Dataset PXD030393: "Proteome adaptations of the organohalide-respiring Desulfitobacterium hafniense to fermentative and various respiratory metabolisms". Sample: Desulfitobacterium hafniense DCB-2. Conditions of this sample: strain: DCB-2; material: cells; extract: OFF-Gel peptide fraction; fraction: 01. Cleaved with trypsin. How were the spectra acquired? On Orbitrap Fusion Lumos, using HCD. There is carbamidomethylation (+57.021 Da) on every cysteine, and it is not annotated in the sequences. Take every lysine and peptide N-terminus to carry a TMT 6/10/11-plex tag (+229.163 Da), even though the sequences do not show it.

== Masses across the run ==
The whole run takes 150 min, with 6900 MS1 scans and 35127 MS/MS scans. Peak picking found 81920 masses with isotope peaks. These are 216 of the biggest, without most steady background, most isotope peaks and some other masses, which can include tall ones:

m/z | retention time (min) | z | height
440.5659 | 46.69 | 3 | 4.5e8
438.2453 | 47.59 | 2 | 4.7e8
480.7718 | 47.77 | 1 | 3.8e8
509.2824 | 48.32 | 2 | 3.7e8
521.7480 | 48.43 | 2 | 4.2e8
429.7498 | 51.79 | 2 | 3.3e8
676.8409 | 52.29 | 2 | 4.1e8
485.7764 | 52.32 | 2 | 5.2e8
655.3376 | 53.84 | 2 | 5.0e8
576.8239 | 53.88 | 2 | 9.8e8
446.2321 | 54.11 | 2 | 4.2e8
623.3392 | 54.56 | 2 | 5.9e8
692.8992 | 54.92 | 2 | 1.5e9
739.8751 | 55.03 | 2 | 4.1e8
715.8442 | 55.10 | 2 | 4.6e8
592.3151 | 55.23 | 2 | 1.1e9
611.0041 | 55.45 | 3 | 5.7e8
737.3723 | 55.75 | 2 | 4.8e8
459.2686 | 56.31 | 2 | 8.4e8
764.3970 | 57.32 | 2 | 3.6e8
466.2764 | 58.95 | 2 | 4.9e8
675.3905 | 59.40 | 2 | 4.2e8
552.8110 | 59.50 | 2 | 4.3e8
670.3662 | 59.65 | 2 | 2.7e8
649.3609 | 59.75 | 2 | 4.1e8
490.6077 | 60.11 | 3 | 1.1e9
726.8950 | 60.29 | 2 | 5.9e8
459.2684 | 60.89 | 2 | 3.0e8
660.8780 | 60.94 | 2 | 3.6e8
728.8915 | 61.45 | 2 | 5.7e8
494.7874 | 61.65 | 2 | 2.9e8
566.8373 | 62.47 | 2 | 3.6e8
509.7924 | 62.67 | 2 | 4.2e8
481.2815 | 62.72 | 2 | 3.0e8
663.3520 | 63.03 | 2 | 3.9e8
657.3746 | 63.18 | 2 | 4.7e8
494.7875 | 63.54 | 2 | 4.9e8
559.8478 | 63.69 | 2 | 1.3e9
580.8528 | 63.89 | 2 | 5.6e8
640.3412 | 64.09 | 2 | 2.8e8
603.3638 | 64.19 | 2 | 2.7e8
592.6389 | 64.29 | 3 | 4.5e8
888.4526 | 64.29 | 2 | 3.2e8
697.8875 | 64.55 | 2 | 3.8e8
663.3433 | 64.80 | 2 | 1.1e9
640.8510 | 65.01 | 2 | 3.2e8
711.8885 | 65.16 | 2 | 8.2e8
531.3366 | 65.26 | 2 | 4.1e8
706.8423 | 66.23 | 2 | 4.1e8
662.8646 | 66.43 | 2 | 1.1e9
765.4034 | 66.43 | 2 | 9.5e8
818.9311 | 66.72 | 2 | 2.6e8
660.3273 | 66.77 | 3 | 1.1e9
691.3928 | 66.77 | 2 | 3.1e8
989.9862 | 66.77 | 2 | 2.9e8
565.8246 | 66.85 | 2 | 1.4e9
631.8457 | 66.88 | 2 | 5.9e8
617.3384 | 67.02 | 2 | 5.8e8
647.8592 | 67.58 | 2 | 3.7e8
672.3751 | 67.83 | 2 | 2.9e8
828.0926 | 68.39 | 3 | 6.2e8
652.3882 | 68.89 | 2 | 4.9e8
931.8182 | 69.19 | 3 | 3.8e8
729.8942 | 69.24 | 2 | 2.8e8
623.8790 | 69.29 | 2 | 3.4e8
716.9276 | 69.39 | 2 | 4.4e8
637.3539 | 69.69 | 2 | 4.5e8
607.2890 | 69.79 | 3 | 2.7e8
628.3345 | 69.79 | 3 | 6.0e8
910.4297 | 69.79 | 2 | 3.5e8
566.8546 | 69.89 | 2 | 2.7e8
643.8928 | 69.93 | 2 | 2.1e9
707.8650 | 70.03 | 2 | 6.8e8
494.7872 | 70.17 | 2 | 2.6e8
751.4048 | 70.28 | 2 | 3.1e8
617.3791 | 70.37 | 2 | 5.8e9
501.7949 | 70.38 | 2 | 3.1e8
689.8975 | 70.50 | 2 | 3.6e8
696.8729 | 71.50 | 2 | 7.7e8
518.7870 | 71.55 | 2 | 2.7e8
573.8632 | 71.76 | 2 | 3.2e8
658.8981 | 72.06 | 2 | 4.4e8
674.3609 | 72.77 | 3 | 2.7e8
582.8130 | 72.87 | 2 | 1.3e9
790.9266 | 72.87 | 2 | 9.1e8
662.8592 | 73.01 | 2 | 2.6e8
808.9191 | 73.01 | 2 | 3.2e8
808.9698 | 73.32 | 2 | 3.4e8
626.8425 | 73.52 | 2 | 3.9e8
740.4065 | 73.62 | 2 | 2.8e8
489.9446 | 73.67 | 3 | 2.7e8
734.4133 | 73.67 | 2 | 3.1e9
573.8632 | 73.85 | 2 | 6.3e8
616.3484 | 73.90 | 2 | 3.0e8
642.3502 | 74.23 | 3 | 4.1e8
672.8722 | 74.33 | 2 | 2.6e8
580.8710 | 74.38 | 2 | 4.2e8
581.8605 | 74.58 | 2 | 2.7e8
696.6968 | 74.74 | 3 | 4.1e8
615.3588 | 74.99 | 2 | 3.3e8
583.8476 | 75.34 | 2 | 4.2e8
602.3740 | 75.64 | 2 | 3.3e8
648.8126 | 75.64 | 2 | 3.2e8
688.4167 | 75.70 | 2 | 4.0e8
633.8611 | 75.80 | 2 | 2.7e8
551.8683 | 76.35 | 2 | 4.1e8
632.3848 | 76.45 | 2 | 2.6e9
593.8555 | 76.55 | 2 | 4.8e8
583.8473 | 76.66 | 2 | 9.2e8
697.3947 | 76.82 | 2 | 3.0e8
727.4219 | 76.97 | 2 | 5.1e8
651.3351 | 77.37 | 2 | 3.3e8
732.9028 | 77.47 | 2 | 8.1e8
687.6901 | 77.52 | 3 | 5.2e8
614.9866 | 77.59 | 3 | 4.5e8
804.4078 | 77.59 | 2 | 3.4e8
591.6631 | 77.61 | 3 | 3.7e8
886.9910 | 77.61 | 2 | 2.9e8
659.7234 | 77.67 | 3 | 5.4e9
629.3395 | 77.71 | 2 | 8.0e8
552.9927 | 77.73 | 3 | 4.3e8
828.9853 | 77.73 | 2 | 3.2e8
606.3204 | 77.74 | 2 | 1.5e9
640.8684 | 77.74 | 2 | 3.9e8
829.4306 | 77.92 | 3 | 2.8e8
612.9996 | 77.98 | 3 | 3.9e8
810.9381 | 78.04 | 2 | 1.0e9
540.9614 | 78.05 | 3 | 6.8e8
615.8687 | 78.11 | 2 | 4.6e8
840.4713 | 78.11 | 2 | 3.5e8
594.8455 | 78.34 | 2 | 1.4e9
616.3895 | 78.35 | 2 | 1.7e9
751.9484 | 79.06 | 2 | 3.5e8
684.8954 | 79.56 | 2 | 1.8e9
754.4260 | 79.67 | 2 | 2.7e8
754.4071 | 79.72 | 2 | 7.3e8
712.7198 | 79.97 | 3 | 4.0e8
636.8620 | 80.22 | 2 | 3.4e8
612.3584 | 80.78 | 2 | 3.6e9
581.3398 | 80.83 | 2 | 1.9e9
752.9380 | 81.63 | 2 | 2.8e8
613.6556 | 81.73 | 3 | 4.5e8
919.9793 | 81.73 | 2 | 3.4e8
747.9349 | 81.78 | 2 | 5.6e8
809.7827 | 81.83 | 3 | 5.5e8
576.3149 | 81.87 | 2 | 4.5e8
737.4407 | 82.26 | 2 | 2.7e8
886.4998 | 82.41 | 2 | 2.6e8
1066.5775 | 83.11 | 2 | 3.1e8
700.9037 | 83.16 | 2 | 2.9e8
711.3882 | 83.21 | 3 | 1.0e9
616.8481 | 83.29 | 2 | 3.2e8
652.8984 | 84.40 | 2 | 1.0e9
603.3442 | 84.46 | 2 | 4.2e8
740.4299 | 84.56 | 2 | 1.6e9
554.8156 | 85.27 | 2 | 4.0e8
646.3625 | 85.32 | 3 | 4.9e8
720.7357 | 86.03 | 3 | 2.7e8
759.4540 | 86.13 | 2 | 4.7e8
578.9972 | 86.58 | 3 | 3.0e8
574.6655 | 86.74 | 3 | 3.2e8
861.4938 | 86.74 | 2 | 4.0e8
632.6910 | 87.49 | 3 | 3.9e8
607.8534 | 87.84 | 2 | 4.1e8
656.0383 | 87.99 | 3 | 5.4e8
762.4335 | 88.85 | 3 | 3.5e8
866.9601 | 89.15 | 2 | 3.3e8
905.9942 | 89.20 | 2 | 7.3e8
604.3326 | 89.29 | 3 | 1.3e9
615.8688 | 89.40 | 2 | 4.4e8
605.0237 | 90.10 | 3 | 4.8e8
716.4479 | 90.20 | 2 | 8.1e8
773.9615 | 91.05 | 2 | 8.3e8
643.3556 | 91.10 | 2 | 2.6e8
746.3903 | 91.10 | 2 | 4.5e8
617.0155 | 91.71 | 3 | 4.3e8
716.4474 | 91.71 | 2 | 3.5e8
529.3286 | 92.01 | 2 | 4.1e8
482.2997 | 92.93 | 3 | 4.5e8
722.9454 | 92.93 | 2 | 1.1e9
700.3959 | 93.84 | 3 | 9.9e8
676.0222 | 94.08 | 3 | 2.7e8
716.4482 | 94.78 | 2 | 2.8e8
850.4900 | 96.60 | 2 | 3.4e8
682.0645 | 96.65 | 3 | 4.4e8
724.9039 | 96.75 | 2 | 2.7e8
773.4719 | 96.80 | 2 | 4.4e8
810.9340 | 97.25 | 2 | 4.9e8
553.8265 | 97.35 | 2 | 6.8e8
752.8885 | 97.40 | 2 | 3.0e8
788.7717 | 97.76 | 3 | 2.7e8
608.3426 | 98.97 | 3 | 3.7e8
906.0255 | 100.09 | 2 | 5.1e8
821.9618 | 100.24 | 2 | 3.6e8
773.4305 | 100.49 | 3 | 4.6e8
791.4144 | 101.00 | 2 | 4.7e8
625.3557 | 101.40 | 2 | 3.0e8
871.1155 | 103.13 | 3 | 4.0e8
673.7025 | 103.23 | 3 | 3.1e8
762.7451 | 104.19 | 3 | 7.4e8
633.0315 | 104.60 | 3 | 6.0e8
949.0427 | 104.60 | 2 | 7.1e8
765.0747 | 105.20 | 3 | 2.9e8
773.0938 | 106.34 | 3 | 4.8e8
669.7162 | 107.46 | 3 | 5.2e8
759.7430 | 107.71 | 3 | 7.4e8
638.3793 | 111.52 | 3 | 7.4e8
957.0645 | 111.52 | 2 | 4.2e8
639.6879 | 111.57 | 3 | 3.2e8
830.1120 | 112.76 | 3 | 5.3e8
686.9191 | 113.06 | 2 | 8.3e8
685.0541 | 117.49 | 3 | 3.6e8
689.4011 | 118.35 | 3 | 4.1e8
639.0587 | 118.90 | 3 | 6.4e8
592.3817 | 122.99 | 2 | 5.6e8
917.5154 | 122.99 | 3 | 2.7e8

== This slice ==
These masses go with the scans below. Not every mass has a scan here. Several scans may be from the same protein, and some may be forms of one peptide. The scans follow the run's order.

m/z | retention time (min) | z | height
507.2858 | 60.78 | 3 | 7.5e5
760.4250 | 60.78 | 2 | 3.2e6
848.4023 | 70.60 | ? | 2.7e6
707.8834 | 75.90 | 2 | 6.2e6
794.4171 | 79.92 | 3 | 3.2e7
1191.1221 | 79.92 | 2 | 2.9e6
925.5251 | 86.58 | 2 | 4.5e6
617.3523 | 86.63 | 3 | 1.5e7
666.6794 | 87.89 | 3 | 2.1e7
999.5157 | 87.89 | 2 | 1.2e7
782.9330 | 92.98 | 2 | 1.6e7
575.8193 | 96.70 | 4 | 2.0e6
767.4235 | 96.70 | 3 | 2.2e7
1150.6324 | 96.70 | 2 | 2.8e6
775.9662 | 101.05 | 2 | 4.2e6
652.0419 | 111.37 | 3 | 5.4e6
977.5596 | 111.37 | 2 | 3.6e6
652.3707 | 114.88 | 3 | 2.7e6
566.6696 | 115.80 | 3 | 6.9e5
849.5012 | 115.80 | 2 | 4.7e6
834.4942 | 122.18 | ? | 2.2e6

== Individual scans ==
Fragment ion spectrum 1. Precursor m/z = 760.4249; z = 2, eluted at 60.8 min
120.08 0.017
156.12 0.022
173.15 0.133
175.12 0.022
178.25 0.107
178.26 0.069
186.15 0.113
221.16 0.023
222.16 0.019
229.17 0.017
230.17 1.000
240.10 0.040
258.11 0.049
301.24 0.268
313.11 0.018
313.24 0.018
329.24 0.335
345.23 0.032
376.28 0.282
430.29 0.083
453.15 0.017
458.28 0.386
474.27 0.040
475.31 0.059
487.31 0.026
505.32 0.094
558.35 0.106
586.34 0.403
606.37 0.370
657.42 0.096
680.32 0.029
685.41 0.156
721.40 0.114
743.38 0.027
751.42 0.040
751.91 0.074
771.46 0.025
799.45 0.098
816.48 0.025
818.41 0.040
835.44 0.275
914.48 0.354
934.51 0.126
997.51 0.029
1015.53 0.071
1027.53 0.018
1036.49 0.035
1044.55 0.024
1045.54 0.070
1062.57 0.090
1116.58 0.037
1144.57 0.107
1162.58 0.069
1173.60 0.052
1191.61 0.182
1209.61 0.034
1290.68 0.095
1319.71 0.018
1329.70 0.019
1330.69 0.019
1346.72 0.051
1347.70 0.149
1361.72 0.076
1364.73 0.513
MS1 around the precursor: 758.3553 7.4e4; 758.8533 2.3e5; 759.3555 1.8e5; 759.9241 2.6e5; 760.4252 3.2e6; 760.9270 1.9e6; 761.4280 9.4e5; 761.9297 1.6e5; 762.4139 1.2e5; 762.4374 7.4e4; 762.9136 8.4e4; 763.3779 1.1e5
Ions assigned:
y1 +K	376.28
y2 +E	505.32
y3 +T	606.37
y4 +D	721.40
y5 +N	835.44
y6 +V	934.51
y7 +Q	1062.57
y8 +E	1191.61
b1 +V	329.24
b2 +E	458.28
b3 +Q	586.34
b4 +V	685.41
b5 +N	799.45
b6 +D	914.48
b7 +T	1015.53
b8 +E	1144.57
y2-H2O	487.31
y5-NH3	818.41
y7-H2O	1044.55
y7-NH3	1045.54
y8-H2O	1173.60
b7-H2O	997.51
a1	301.24
a2	430.29
a3	558.35
a4	657.42
a5	771.46
a8	1116.58
p-H2O++	751.42
p-NH3++	751.91
int EQ-H2O	240.10
int EQ	258.11
tag ion	230.17
Proposed peptide: VEQVNDTEK
Confidence in the match: 0.99

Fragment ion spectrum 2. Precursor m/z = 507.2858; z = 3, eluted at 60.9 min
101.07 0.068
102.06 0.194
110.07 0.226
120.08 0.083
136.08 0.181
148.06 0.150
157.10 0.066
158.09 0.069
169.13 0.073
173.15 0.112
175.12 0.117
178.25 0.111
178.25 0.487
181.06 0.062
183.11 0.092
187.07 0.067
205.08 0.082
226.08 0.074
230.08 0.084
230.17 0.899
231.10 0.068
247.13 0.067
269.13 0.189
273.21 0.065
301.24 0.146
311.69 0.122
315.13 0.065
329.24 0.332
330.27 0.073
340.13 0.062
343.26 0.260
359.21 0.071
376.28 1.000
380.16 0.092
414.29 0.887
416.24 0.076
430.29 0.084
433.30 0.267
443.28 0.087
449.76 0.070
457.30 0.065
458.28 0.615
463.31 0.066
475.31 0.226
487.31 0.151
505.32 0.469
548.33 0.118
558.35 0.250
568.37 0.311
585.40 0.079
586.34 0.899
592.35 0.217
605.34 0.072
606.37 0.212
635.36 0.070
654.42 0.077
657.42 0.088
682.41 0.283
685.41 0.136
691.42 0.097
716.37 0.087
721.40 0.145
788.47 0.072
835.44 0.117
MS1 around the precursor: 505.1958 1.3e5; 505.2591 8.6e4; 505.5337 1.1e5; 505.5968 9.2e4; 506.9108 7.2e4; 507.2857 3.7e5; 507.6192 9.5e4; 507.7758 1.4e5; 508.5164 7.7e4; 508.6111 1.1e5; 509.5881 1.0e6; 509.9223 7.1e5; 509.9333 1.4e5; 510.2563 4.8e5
Same neutral mass as scan 1, at another charge and at about the same time. Shared peaks include that scan's b2, b3, b4, y1, y2, y3, y4 and y5.
Ions assigned:
y1 +K	376.28
y2 +E	505.32
y3 +T	606.37
y4 +D	721.40
y5 +N	835.44
b1 +V	329.24
b2 +E	458.28
b3 +Q	586.34
b4 +V	685.41
y2-H2O	487.31
a1	301.24
a2	430.29
a3	558.35
a4	657.42
imm(Q)	101.07
imm(E)	102.06
tag ion	230.17
Proposed peptide: VEQVNDTEK
Confidence in the match: 0.99

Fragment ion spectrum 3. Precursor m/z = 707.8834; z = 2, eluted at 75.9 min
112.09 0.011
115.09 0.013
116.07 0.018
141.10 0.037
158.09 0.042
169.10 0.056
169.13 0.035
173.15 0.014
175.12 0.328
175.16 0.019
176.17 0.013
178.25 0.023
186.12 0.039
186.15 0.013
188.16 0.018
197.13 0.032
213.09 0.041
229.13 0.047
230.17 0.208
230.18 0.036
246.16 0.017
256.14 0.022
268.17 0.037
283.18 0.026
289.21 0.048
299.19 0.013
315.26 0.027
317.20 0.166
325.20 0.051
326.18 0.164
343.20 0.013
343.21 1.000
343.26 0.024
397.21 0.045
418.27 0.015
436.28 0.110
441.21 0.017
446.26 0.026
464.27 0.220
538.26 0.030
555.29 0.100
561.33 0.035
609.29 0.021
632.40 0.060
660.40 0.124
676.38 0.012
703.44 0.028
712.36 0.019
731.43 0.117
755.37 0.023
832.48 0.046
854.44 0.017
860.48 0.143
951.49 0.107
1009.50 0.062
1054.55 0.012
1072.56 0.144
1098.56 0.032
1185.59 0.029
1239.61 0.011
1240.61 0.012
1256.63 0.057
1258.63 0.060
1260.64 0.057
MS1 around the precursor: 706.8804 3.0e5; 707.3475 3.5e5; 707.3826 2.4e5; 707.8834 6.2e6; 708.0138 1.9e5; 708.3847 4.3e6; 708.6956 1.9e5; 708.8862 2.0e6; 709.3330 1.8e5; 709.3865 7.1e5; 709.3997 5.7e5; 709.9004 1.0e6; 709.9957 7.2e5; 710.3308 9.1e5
Ions assigned:
y1 +R	175.12
y2 +A	246.16
y3 +P	343.21
y5 +PD	555.29
y7 +AE	755.37
y8 +V	854.44
y9 +P	951.49
y10 +F	1098.56
b1 +S	317.20
b2 +F	464.27
b3 +P	561.33
b4 +V	660.40
b5 +A	731.43
b6 +E	860.48
b8 +PD	1072.56
y1-NH3	158.09
y2-NH3	229.13
y3-H2O	325.20
y3-NH3	326.18
y4-NH3	441.21
y5-NH3	538.26
b2-H2O	446.26
b8-H2O	1054.55
a1	289.21
a2	436.28
a4	632.40
a5	703.44
a6	832.48
int PA-CO	141.10
int PA	169.10
int PV-CO	169.13
int PV	197.13
int PD	213.09
int PVA	268.17
int PVAE	397.21
int PVAEPD	609.29
imm(R-NH3)	112.09
tag ion	230.17
Proposed peptide: SFPVAEPDPAR
Confidence in the match: 0.99

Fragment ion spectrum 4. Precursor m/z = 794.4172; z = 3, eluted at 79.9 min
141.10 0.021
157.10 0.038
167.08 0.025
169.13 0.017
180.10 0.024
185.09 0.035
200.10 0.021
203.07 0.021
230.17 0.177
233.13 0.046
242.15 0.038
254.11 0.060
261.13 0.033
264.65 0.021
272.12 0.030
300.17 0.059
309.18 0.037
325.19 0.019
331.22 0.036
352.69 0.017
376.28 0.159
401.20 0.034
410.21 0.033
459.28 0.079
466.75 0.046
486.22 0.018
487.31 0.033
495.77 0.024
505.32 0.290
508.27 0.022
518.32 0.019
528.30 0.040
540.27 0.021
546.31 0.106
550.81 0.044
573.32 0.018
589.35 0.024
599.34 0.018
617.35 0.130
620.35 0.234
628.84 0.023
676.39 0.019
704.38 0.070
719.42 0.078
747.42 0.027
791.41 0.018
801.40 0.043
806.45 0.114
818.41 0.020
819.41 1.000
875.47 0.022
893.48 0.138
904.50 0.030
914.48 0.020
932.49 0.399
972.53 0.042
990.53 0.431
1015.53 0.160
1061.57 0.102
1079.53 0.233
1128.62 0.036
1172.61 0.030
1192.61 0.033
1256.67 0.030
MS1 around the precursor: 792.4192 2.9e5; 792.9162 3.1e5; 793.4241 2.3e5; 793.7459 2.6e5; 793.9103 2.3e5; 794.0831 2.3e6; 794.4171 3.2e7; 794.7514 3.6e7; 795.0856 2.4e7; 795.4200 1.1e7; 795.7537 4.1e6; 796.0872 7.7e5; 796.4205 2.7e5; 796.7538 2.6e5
Ions assigned:
y1 +K	376.28
y2 +E	505.32
y3 +D	620.35
y4 +V	719.42
y5 +S	806.45
y6 +S	893.48
y7 +P	990.53
y7++	495.77
y8 +A	1061.57
b1 +T	331.22
b2 +Q	459.28
b3 +S	546.31
b4 +A	617.35
b5 +S	704.38
b6 +D	819.41
b7 +L	932.49
b8 +M(ox)	1079.53
b9 +I	1192.61
y2-H2O	487.31
y6-H2O	875.47
y7-H2O	972.53
y9-NH3	1172.61
b3-H2O	528.30
b4-H2O	599.34
b6-H2O	801.40
b7-H2O	914.48
b8-CH4SO	1015.53
b9-CH4SO	1128.62
b10-CH4SO	1256.67
a3	518.32
a4	589.35
a5	676.39
a6	791.41
a7	904.50
int PS-CO	157.10
int PS-H2O	167.08
int PS	185.09
int QA	200.10
int SD	203.07
int LM(ox)-CO	233.13
int IQ	242.15
int PSS-H2O	254.11
int LM(ox)	261.13
int PSS	272.12
int PSSVD	486.22
tag ion	230.17
Proposed peptide: TQSASDLM(ox)IQAPSSVDEK
Confidence in the match: 0.99

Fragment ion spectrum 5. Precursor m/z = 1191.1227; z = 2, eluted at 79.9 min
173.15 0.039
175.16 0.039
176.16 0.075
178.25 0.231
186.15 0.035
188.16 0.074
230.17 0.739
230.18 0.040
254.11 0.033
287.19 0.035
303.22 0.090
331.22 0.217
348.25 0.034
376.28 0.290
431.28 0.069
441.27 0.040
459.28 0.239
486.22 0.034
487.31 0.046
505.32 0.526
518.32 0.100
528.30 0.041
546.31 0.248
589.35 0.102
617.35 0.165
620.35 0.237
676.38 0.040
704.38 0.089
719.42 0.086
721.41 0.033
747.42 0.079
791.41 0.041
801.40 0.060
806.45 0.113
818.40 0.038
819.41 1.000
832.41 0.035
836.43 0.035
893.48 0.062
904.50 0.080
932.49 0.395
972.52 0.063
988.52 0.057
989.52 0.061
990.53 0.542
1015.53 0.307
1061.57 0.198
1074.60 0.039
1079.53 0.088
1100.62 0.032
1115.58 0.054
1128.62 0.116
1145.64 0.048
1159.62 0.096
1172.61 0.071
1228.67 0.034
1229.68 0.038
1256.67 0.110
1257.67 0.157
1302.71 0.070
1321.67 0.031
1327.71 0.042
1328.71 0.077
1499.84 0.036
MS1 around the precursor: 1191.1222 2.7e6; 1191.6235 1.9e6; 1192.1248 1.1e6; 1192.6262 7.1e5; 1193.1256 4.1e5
The same neutral mass as scan 4, in a different charge state and at about the same time. The peaks in common include scan 4's y1, y2, y3, y4, y5, y6, y7 and y8.
Ions assigned:
y1 +K	376.28
y2 +E	505.32
y3 +D	620.35
y4 +V	719.42
y5 +S	806.45
y6 +S	893.48
y7 +P	990.53
y8 +A	1061.57
y10 +IQ	1302.71
b1 +T	331.22
b2 +Q	459.28
b3 +S	546.31
b4 +A	617.35
b5 +S	704.38
b6 +D	819.41
b7 +L	932.49
b8 +M(ox)	1079.53
y2-H2O	487.31
y7-H2O	972.52
y9-NH3	1172.61
b2-H2O	441.27
b3-H2O	528.30
b6-H2O	801.40
b8-CH4SO	1015.53
b9-CH4SO	1128.62
b10-CH4SO	1256.67
b11-CH4SO	1327.71
a1	303.22
a2	431.28
a3	518.32
a4	589.35
a5	676.38
a6	791.41
a7	904.50
int PSSVD	486.22
tag ion	230.17
b10-CH4SO isotope	1257.67
Proposed peptide: TQSASDLM(ox)IQAPSSVDEK
Confidence in the match: 0.99

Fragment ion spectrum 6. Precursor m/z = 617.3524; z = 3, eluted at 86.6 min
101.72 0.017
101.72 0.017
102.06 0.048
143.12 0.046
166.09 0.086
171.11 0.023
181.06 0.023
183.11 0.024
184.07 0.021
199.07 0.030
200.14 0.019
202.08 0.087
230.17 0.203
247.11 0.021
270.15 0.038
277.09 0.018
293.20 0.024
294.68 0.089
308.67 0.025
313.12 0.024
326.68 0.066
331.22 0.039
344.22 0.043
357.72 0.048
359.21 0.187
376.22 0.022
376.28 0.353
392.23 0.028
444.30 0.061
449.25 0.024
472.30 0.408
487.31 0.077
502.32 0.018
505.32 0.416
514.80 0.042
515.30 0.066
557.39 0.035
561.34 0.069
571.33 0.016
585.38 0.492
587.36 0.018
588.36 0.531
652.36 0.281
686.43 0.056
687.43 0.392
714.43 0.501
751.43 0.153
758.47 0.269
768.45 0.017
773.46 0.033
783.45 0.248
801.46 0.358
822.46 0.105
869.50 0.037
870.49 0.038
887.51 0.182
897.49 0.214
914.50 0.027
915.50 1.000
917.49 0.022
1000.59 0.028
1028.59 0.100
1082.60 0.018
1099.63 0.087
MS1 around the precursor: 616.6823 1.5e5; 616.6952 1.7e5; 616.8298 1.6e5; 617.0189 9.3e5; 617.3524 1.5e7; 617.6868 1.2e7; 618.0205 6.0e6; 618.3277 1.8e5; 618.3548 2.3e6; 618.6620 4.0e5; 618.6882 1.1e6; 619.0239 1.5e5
Ions assigned:
y1 +K	376.28
y2 +E	505.32
y3 +M(ox)	652.36
y3++	326.68
y4 +V	751.43
y4++	376.22
y5 +A	822.46
b1 +E	359.21
b2 +I	472.30
b3 +L	585.38
b4 +E	714.43
b5 +S	801.46
b6 +N	915.50
b7 +I	1028.59
b8 +A	1099.63
y2-H2O	487.31
y3-CH4SO	588.36
y3-CH4SO++	294.68
y4-CH4SO	687.43
y4-CH4SO++	344.22
y5-CH4SO	758.47
b5-H2O	783.45
b6-H2O	897.49
b8-NH3	1082.60
a1	331.22
a2	444.30
a3	557.39
a4	686.43
a5	773.46
a6	887.51
a7	1000.59
int AV-CO	143.12
int AV	171.11
int SN-H2O	184.07
int SN	202.08
int VM(ox)	247.11
int M(ox)E	277.09
imm(E)	102.06
tag ion	230.17
Proposed peptide: EILESNIAVM(ox)EK
Confidence in the match: 0.99

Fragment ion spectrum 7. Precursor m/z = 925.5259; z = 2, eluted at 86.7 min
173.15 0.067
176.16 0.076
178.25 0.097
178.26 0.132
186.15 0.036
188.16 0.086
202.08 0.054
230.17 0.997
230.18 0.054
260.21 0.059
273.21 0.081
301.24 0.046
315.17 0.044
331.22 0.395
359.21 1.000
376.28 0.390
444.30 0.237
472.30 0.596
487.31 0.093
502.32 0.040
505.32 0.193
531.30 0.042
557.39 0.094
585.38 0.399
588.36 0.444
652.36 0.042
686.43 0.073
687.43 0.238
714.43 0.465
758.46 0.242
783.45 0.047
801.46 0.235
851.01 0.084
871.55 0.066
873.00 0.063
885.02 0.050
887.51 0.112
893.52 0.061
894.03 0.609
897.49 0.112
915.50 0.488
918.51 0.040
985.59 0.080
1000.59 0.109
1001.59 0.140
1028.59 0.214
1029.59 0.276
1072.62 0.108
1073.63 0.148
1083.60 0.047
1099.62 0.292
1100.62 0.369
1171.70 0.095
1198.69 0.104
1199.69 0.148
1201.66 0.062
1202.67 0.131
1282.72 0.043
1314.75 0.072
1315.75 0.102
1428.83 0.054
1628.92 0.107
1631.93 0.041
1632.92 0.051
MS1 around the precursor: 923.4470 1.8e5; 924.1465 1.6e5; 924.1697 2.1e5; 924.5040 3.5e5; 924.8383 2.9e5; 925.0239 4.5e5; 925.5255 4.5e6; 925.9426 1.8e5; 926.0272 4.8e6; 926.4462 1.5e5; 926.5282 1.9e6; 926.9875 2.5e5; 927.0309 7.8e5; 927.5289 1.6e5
The same neutral mass as scan 6, at another charge and at about the same time. The peaks in common include scan 6's b4, b5, b6, b7, b8, y1, y2 and y3.
Ions assigned:
y1 +K	376.28
y2 +E	505.32
y3 +M(ox)	652.36
b1 +E	359.21
b2 +I	472.30
b3 +L	585.38
b4 +E	714.43
b5 +S	801.46
b6 +N	915.50
b7 +I	1028.59
b8 +A	1099.62
b9 +V	1198.69
y2-H2O	487.31
y3-CH4SO	588.36
y4-CH4SO	687.43
y5-CH4SO	758.46
y6-CH4SO	871.55
y6-NH3	918.51
y7-CH4SO	985.59
y8-CH4SO	1072.62
y9-CH4SO	1201.66
y10-CH4SO	1314.75
b5-H2O	783.45
b6-H2O	897.49
a1	331.22
a2	444.30
a3	557.39
a4	686.43
a6	887.51
a7	1000.59
p-CH4SO++	893.52
int SN	202.08
int SNI	315.17
tag ion	230.17
b7 isotope	1029.59
b8 isotope	1100.62
b9 isotope	1199.69
y10-CH4SO isotope	1315.75
Proposed peptide: EILESNIAVM(ox)EK
Confidence in the match: 0.99

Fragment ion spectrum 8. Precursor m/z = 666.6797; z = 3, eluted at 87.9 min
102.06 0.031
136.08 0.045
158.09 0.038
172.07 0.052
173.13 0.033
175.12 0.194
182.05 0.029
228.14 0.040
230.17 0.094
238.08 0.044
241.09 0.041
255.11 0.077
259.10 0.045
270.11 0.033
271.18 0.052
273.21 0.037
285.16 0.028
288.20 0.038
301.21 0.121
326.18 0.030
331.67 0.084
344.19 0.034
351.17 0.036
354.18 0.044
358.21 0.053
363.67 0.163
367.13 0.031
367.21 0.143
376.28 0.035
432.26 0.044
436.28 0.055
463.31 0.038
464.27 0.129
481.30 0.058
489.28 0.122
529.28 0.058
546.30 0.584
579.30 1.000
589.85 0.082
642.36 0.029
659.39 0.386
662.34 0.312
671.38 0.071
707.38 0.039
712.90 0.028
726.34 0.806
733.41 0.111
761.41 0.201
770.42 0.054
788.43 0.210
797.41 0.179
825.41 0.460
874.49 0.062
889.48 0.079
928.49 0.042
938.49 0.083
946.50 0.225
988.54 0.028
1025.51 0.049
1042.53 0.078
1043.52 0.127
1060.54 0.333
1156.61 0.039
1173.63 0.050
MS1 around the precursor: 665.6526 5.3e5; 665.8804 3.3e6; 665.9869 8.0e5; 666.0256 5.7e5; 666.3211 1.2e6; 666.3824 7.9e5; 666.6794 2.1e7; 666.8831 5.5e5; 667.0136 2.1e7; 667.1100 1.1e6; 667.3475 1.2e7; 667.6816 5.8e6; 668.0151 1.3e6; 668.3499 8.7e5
Ions assigned:
y1 +R	175.12
y2 +I	288.20
y4 +GS	432.26
y5 +G	489.28
y6 +G	546.30
y7 +L	659.39
y8 +E	788.43
y9 +T	889.48
y10 +G	946.50
y11 +N	1060.54
y12 +L	1173.63
b1 +A	301.21
b2 +Y	464.27
b3 +D	579.30
b4 +M(ox)	726.34
b5 +V	825.41
b6 +L	938.49
y1-NH3	158.09
y2-NH3	271.18
y6-NH3	529.28
y7-NH3	642.36
y8-H2O	770.42
y10-H2O	928.49
y11-H2O	1042.53
y11-NH3	1043.52
y12-NH3	1156.61
b4-CH4SO	662.34
b5-CH4SO	761.41
b6-CH4SO	874.49
b7-CH4SO	988.54
a1	273.21
a2	436.28
a5	797.41
int NG	172.07
int LN	228.14
int GGGS	259.10
int LNG	285.16
imm(E)	102.06
imm(Y)	136.08
tag ion	230.17
Proposed peptide: AYDM(ox)VLNGTELGGGSIR
Confidence in the match: 0.99

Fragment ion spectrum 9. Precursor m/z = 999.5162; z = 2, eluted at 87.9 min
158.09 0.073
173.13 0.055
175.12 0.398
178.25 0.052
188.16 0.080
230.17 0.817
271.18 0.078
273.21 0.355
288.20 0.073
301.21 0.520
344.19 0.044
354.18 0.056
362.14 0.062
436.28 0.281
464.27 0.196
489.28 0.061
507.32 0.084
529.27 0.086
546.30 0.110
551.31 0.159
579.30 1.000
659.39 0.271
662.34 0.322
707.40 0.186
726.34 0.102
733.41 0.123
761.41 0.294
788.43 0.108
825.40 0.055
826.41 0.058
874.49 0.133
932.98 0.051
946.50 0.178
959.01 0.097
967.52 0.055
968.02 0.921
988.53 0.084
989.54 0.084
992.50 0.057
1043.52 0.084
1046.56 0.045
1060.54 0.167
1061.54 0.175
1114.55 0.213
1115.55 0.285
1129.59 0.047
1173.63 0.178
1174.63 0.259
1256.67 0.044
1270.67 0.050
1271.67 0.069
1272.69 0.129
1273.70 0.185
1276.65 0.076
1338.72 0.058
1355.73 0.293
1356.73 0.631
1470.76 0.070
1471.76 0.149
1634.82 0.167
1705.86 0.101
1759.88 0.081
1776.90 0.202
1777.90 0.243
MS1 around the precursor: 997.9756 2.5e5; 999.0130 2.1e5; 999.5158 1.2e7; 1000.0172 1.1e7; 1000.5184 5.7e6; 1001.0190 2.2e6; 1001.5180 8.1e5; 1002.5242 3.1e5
The same neutral mass as scan 8, at another charge and at about the same time. Shared peaks include scan 8's y2, y5, y6, y7, y8, y10, y11 and y12.
Ions assigned:
y1 +R	175.12
y2 +I	288.20
y5 +GGS	489.28
y6 +G	546.30
y7 +L	659.39
y8 +E	788.43
y10 +GT	946.50
y11 +N	1060.54
y12 +L	1173.63
y13 +V	1272.69
b1 +A	301.21
b2 +Y	464.27
b3 +D	579.30
b4 +M(ox)	726.34
b5 +V	825.40
y1-NH3	158.09
y2-NH3	271.18
y6-NH3	529.27
y11-NH3	1043.52
y14-CH4SO	1355.73
y15-CH4SO	1470.76
b4-CH4SO	662.34
b5-CH4SO	761.41
b6-CH4SO	874.49
b7-CH4SO	988.53
a1	273.21
a2	436.28
a3	551.31
p-CH4SO++	967.52
int DM(ox)V	362.14
tag ion	230.17
b5 isotope	826.41
b7-CH4SO isotope	989.54
y11 isotope	1061.54
y12 isotope	1174.63
y13 isotope	1273.70
Proposed peptide: AYDM(ox)VLNGTELGGGSIR
Confidence in the match: 0.99

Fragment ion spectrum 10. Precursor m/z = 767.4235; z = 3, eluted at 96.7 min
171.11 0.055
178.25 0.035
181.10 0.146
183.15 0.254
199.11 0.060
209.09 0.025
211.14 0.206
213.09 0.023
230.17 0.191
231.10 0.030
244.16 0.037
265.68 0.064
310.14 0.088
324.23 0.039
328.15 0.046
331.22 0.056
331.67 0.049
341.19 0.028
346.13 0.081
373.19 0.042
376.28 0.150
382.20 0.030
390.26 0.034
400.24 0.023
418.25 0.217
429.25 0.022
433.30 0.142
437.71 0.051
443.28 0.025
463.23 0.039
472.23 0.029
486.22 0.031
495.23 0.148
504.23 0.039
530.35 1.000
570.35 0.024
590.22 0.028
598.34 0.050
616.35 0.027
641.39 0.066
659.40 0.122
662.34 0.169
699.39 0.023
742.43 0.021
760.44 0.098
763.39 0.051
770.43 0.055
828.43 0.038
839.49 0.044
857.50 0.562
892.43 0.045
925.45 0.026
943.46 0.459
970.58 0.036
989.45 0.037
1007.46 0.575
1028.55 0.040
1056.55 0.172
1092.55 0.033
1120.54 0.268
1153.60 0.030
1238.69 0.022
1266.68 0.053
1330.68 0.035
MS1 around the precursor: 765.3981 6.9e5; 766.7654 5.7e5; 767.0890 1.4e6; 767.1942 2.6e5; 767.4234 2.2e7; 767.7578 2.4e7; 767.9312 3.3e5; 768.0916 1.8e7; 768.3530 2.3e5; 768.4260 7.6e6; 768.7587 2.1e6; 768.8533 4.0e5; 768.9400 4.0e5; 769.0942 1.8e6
Ions assigned:
y1 +K	376.28
y2 +G	433.30
y3 +P	530.35
y3++	265.68
y4 +E	659.40
y5 +T	760.44
y6 +P	857.50
y6++	429.25
y7 +L	970.58
b1 +T	331.22
b2 +S	418.25
b4 +PM(ox)	662.34
b5 +T	763.39
b6 +E	892.43
b7 +D	1007.46
b8 +L	1120.54
b10 +PL	1330.68
y4-H2O	641.39
y5-H2O	742.43
y6-H2O	839.49
b2-H2O	400.24
b4-CH4SO	598.34
b5-CH4SO	699.39
b6-CH4SO	828.43
b7-CH4SO	943.46
b7-H2O	989.45
b8-CH4SO	1056.55
b9-CH4SO	1153.60
b10-CH4SO	1266.68
a2	390.26
a8	1092.55
int PT-CO	171.11
int PT-H2O	181.10
int LP-CO	183.15
int PT	199.11
int LP	211.14
int TE-H2O	213.09
int TE	231.10
int PTE-H2O	310.14
int LPL	324.23
int PTE	328.15
int TED	346.13
int PM(ox)TED	590.22
tag ion	230.17
Proposed peptide: TSPM(ox)TEDLPLLPTEPGK
Confidence in the match: 0.85
Other contenders: TSP(ox)MTEDLPLLPTEPGK - 0.10
Too few site-determining ions to place the modification firmly.

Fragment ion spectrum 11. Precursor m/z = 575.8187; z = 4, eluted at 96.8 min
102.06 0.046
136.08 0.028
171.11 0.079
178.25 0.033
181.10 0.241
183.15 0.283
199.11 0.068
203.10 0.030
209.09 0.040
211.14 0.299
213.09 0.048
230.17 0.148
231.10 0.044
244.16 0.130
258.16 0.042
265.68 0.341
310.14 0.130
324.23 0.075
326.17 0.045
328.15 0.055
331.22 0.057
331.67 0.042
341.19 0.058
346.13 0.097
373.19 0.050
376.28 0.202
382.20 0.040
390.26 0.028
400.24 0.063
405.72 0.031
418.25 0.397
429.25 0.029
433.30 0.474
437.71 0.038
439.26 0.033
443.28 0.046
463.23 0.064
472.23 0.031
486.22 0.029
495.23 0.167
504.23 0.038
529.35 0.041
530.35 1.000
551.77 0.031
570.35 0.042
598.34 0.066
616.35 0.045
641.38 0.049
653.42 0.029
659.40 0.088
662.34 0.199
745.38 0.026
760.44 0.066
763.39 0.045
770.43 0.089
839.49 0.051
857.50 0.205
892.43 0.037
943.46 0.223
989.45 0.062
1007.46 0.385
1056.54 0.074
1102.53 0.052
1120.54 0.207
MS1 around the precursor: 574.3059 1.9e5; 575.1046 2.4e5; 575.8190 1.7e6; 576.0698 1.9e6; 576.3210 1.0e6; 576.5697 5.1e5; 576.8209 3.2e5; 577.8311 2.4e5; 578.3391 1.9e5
The same neutral mass as scan 10, at another charge and at about the same time. Recurring here: that scan's y1, y2, y3, y3++, y4, y5, y6 and y6++.
Ions assigned:
y1 +K	376.28
y2 +G	433.30
y3 +P	530.35
y3++	265.68
y4 +E	659.40
y5 +T	760.44
y6 +P	857.50
y6++	429.25
b1 +T	331.22
b2 +S	418.25
b4 +PM(ox)	662.34
b5 +T	763.39
b6 +E	892.43
b7 +D	1007.46
b8 +L	1120.54
y4-H2O	641.38
y6-H2O	839.49
b2-H2O	400.24
b4-CH4SO	598.34
b5-H2O	745.38
b7-CH4SO	943.46
b7-H2O	989.45
b8-CH4SO	1056.54
b8-H2O	1102.53
a2	390.26
int PT-CO	171.11
int PT-H2O	181.10
int LP-CO	183.15
int PT	199.11
int TE-CO	203.10
int LP	211.14
int TE-H2O	213.09
int TE	231.10
int PTE-H2O	310.14
int LPL	324.23
int DLP	326.17
int PTE	328.15
int TED	346.13
int DLPL	439.26
imm(E)	102.06
tag ion	230.17
Proposed peptide: TSPM(ox)TEDLPLLPTEPGK
Confidence in the match: 0.90
Other contenders: TSP(ox)MTEDLPLLPTEPGK - 0.05
Too few site-determining ions to place the modification firmly.

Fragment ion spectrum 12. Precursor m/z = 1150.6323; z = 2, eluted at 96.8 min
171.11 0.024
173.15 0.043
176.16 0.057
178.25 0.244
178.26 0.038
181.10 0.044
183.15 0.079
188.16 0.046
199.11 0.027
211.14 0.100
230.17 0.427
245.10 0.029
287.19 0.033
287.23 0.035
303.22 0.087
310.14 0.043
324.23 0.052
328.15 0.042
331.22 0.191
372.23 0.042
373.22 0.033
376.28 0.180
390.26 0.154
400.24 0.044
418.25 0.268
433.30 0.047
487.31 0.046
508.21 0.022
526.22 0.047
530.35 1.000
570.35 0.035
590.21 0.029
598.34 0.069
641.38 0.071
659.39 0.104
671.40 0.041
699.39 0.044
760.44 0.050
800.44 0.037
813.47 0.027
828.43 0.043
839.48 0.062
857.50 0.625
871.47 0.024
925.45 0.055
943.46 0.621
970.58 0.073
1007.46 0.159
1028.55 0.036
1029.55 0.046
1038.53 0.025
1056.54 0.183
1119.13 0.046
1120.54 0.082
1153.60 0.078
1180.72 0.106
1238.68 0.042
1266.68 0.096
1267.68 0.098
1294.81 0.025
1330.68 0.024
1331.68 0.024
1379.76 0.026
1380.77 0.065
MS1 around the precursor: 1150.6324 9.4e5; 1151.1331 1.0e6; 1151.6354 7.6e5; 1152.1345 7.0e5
Same neutral mass as scan 10, at another charge and at about the same time. Shared peaks include that scan's b10, y1, y2, y3, y4, y5, y6 and y7.
Ions assigned:
y1 +K	376.28
y2 +G	433.30
y3 +P	530.35
y4 +E	659.39
y5 +T	760.44
y6 +P	857.50
y7 +L	970.58
y9 +PL	1180.72
b1 +T	331.22
b2 +S	418.25
b7	1007.46
b8 +L	1120.54
b10 +PL	1330.68
y4-H2O	641.38
y6-H2O	839.48
b2-H2O	400.24
b4-CH4SO	598.34
b5-CH4SO	699.39
b6-CH4SO	828.43
b7-CH4SO	943.46
b8-CH4SO	1056.54
b9-CH4SO	1153.60
b10-CH4SO	1266.68
b11-CH4SO	1379.76
a1	303.22
a2	390.26
a3	487.31
int PT-CO	171.11
int PT-H2O	181.10
int LP-CO	183.15
int PT	199.11
int LP	211.14
int PM(ox)	245.10
int PTE-H2O	310.14
int LPL	324.23
int PTE	328.15
int PM(ox)TED	590.21
tag ion	230.17
b10-CH4SO isotope	1267.68
b10 isotope	1331.68
Proposed peptide: TSPM(ox)TEDLPLLPTEPGK
Confidence in the match: 0.90
Other contenders: TSP(ox)MTEDLPLLPTEPGK - 0.05
Too few site-determining ions to place the modification firmly.

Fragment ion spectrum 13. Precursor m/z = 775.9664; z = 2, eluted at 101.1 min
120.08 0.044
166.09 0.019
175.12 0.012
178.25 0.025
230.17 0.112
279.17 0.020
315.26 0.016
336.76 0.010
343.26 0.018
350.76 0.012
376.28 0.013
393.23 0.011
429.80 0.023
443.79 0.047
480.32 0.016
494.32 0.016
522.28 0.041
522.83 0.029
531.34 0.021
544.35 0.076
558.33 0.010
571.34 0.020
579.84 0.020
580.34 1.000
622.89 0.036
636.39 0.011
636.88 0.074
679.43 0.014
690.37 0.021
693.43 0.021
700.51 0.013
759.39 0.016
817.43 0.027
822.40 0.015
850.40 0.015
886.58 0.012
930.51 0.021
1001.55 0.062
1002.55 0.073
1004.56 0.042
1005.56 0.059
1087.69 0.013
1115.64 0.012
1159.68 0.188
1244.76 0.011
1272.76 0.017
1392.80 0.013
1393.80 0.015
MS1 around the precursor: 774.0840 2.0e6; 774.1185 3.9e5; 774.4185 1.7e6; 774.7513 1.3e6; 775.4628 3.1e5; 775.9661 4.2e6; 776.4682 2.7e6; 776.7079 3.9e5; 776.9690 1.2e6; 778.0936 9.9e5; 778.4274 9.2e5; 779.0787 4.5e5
Ions assigned:
y1 +F	166.09
y2 +L	279.17
b1 +L	343.26
b2 +K	700.51
b4 +GE	886.58
b5++ +T	494.32
b6++ +G	522.83
b7 +D	1159.68
b7++	580.34
b8 +I	1272.76
b8++	636.88
b9++ +L	693.43
b7-H2O++	571.34
a1	315.26
a8	1244.76
imm(F)	120.08
tag ion	230.17
Proposed peptide: LKGETGDILF
Confidence in the match: 0.99

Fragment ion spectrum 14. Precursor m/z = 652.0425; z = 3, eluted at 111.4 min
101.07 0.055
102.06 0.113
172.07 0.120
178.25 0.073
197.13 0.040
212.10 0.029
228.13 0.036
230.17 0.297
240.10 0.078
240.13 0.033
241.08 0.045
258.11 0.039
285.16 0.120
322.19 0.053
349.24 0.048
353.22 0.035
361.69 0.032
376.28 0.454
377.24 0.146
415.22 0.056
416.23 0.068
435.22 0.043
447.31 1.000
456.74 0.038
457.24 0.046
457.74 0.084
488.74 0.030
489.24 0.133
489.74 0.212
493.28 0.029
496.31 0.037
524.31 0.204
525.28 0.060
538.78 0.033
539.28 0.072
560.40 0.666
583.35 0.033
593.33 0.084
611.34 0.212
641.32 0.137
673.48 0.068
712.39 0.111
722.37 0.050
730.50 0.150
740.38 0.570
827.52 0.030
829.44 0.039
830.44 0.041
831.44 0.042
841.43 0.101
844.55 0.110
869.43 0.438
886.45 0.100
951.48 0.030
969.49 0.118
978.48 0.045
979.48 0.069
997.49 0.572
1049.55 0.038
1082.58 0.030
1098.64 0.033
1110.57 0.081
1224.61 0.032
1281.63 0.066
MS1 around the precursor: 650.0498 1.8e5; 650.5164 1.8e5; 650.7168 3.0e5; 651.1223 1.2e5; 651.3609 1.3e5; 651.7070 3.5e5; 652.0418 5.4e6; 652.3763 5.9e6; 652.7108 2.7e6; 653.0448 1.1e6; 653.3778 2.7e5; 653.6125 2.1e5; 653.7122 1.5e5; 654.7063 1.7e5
Ions assigned:
y1 +K	376.28
y2 +A	447.31
y3 +I	560.40
y4 +L	673.48
y5 +G	730.50
y6 +N	844.55
b1 +F	377.24
b2 +F	524.31
b3 +S	611.34
b4 +E	740.38
b5 +E	869.43
b6 +Q	997.49
b7 +L	1110.57
b8 +N	1224.61
b9 +G	1281.63
y6-NH3	827.52
b3-H2O	593.33
b4-H2O	722.37
b6-H2O	979.48
a1	349.24
a2	496.31
a3	583.35
a4	712.39
a5	841.43
a6	969.49
a7	1082.58
int NG	172.07
int LN	228.13
int EQ-H2O	240.10
int EQ	258.11
int LNG	285.16
imm(Q)	101.07
imm(E)	102.06
tag ion	230.17
Proposed peptide: FFSEEQLNGLIAK
Confidence in the match: 0.99

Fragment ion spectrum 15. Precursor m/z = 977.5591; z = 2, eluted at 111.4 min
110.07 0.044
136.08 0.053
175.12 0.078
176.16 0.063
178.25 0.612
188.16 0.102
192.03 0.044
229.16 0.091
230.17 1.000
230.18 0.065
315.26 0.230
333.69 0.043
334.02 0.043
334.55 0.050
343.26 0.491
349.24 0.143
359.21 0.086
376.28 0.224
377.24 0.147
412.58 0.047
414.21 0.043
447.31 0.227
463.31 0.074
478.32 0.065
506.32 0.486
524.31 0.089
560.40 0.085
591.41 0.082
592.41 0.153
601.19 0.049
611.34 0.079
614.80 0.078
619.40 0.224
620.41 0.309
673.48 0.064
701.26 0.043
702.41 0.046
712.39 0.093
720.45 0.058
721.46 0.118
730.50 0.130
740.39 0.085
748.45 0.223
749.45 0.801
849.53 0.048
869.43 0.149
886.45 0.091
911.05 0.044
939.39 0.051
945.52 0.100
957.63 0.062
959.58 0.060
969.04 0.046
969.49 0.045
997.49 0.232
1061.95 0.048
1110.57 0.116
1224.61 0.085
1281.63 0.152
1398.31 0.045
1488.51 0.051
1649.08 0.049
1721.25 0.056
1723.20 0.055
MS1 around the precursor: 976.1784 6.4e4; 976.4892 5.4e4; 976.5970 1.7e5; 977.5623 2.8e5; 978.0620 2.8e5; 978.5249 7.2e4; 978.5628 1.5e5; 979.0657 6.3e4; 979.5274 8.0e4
The same neutral mass as scan 14, in a different charge state and at about the same time. The peaks in common include scan 14's b7, b8, b9, y1, y2, y3, y4 and y5.
Ions assigned:
y1 +K	376.28
y2 +A	447.31
y3 +I	560.40
y4 +L	673.48
y5 +G	730.50
y7 +LN	957.63
b1 +F	377.24
b2 +F	524.31
b3 +S	611.34
b4 +E	740.39
b5 +E	869.43
b6 +Q	997.49
b7 +L	1110.57
b8 +N	1224.61
b9 +G	1281.63
a1	349.24
a4	712.39
a6	969.49
p-NH3++	969.04
tag ion	230.17
Proposed peptide: FFSEEQLNGLIAK
Confidence in the match: 0.99

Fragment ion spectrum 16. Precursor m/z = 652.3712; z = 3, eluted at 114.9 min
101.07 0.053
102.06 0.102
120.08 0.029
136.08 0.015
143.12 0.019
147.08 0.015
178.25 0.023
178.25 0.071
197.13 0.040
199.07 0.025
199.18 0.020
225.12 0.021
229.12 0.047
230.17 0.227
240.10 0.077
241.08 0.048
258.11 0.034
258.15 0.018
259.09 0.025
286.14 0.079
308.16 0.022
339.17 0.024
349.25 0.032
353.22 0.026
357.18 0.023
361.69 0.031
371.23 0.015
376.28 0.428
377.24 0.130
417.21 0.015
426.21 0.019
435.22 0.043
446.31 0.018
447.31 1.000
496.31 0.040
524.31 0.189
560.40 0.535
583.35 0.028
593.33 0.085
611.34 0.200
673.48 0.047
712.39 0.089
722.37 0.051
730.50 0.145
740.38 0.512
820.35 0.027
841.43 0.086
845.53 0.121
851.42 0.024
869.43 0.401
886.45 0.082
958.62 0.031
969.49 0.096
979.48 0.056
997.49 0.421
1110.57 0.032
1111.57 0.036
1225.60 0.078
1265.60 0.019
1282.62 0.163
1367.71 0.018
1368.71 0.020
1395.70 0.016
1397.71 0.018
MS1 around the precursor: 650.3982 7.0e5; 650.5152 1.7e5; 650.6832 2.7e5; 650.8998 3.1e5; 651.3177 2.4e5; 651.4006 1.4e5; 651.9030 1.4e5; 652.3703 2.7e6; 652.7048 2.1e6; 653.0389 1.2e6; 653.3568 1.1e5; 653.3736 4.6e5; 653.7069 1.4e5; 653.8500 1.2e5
Compared with scan 14, this peptide measures about 0.99 Da heavier. The peaks in common include scan 14's b5, b6, b7, y1, y2, y3, y4 and y5. Shifted by that mass: scan 14's b8 to 1225.60, b9 to 1282.62, y6 to 845.53.
Ions assigned:
y1 +K	376.28
y2 +A	447.31
y3 +I	560.40
y4 +L	673.48
y5 +G	730.50
y6 +N(deam)	845.53
y7 +L	958.62
b1 +F	377.24
b2 +F	524.31
b3 +S	611.34
b4 +E	740.38
b5 +E	869.43
b6 +Q	997.49
b7 +L	1110.57
b8 +N(deam)	1225.60
b9 +G	1282.62
b10 +L	1395.70
b3-H2O	593.33
b4-H2O	722.37
b5-H2O	851.42
b6-H2O	979.48
b9-NH3	1265.60
a1	349.25
a2	496.31
a3	583.35
a4	712.39
a5	841.43
a6	969.49
a10	1367.71
int LN(deam)	229.12
int EQ-H2O	240.10
int EE-H2O	241.08
int EQ	258.11
int EE	259.09
int LN(deam)G	286.14
int QLN(deam)	357.18
imm(Q)	101.07
imm(E)	102.06
imm(F)	120.08
tag ion	230.17
b7 isotope	1111.57
a10 isotope	1368.71
Proposed peptide: FFSEEQLN(deam)GLIAK
Confidence in the match: 0.99

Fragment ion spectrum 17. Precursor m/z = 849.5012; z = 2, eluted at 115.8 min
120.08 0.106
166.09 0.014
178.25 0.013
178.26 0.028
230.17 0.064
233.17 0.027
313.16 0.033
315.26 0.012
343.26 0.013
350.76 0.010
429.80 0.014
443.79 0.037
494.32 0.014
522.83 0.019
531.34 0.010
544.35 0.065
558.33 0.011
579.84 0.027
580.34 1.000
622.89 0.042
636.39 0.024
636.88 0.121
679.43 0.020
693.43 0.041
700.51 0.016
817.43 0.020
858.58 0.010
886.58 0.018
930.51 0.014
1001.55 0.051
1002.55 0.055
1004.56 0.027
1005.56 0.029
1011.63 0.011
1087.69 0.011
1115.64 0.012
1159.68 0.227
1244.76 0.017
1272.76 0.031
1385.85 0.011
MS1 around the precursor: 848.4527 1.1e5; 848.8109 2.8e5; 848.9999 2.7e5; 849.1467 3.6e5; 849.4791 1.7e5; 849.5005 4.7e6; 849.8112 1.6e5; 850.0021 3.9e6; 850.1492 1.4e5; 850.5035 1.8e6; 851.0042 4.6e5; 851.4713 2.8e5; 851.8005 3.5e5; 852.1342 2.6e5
Relative to scan 13, the neutral mass is about 147.07 Da heavier. Recurring here: scan 13's b5++, b6++, b7, b7++, b8, b8++, b9++ and y1.
Ions assigned:
y1 +F	166.09
y2 +F	313.16
b1 +L	343.26
b2 +K	700.51
b4 +GE	886.58
b5++ +T	494.32
b6++ +G	522.83
b7 +D	1159.68
b7++	580.34
b8 +I	1272.76
b8++	636.88
b9 +L	1385.85
b9++	693.43
a1	315.26
a4	858.58
a8	1244.76
imm(F)	120.08
tag ion	230.17
Proposed peptide: LKGETGDILFF
Confidence in the match: 0.99

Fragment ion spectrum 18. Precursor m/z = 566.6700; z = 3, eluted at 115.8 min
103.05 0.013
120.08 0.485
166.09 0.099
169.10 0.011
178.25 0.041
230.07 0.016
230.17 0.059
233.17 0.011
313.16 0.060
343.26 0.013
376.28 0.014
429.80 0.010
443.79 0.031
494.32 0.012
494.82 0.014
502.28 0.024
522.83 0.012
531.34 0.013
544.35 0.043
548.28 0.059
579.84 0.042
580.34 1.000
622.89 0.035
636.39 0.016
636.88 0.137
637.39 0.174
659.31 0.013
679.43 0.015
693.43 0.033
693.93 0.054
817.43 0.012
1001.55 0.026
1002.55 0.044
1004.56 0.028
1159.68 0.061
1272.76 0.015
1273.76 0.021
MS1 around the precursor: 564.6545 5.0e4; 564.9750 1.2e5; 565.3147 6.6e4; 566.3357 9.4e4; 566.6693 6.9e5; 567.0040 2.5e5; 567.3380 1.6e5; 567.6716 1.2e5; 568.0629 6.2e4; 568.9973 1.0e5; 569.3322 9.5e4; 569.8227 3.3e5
The same neutral mass as scan 17, in a different charge state and at about the same time. Shared peaks include that scan's b6++, b7, b7++, b8, b8++, b9++, y1 and y2.
Ions assigned:
y1 +F	166.09
y2 +F	313.16
b1 +L	343.26
b4++ +KGE	443.79
b5++ +T	494.32
b6++ +G	522.83
b7 +D	1159.68
b7++	580.34
b8 +I	1272.76
b8++	636.88
b9++ +L	693.43
imm(F)	120.08
tag ion	230.17
b5++ isotope	494.82
b8++ isotope	637.39
b9++ isotope	693.93
b8 isotope	1273.76
Proposed peptide: LKGETGDILFF
Confidence in the match: 0.99

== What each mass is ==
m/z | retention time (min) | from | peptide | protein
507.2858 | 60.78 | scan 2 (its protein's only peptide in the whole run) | VEQVNDTEK | FAD-dependent pyridine nucleotide-disulphide oxidoreductase (B8G1C4) (rests on one peptide)
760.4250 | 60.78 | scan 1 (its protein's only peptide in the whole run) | VEQVNDTEK | FAD-dependent pyridine nucleotide-disulphide oxidoreductase (B8G1C4) (rests on one peptide)
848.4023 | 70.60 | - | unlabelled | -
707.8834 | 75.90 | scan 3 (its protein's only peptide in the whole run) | SFPVAEPDPAR | Electron transfer flavoprotein alpha/beta-subunit (B8FXG5) (rests on one peptide)
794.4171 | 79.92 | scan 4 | TQSASDLM(ox)IQAPSSVDEK | aspS
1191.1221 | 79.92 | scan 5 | TQSASDLM(ox)IQAPSSVDEK | aspS
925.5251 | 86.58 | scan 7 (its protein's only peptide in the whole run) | EILESNIAVM(ox)EK | MotA/TolQ/ExbB proton channel (B8FTW4) (rests on one peptide)
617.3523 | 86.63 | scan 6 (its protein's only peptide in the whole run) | EILESNIAVM(ox)EK | MotA/TolQ/ExbB proton channel (B8FTW4) (rests on one peptide)
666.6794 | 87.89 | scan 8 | AYDM(ox)VLNGTELGGGSIR | aspS
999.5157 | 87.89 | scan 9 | AYDM(ox)VLNGTELGGGSIR | aspS
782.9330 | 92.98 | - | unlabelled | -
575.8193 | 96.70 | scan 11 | TSPM(ox)TEDLPLLPTEPGK (site uncertain) | aspS
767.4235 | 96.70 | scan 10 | TSPM(ox)TEDLPLLPTEPGK (site uncertain) | aspS
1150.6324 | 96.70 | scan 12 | TSPM(ox)TEDLPLLPTEPGK (site uncertain) | aspS
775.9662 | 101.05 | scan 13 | LKGETGDILF | aspS
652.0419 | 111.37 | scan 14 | FFSEEQLNGLIAK | aspS
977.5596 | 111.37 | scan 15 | FFSEEQLNGLIAK | aspS
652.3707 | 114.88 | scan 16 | FFSEEQLN(deam)GLIAK | aspS
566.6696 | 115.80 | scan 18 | LKGETGDILFF | aspS
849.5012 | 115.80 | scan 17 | LKGETGDILFF | aspS
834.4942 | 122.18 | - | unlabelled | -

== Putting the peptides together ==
- Scans 4, 5, 8, 9, 10, 11, 12, 13, 14, 15, 16, 17 and 18: 6 peptides of Aspartate--tRNA(Asp/Asn) ligase (aspS, B8FQR6). These scans cover residues 371-394, 453-469, 474-490 and 558-575 of its 592 residues.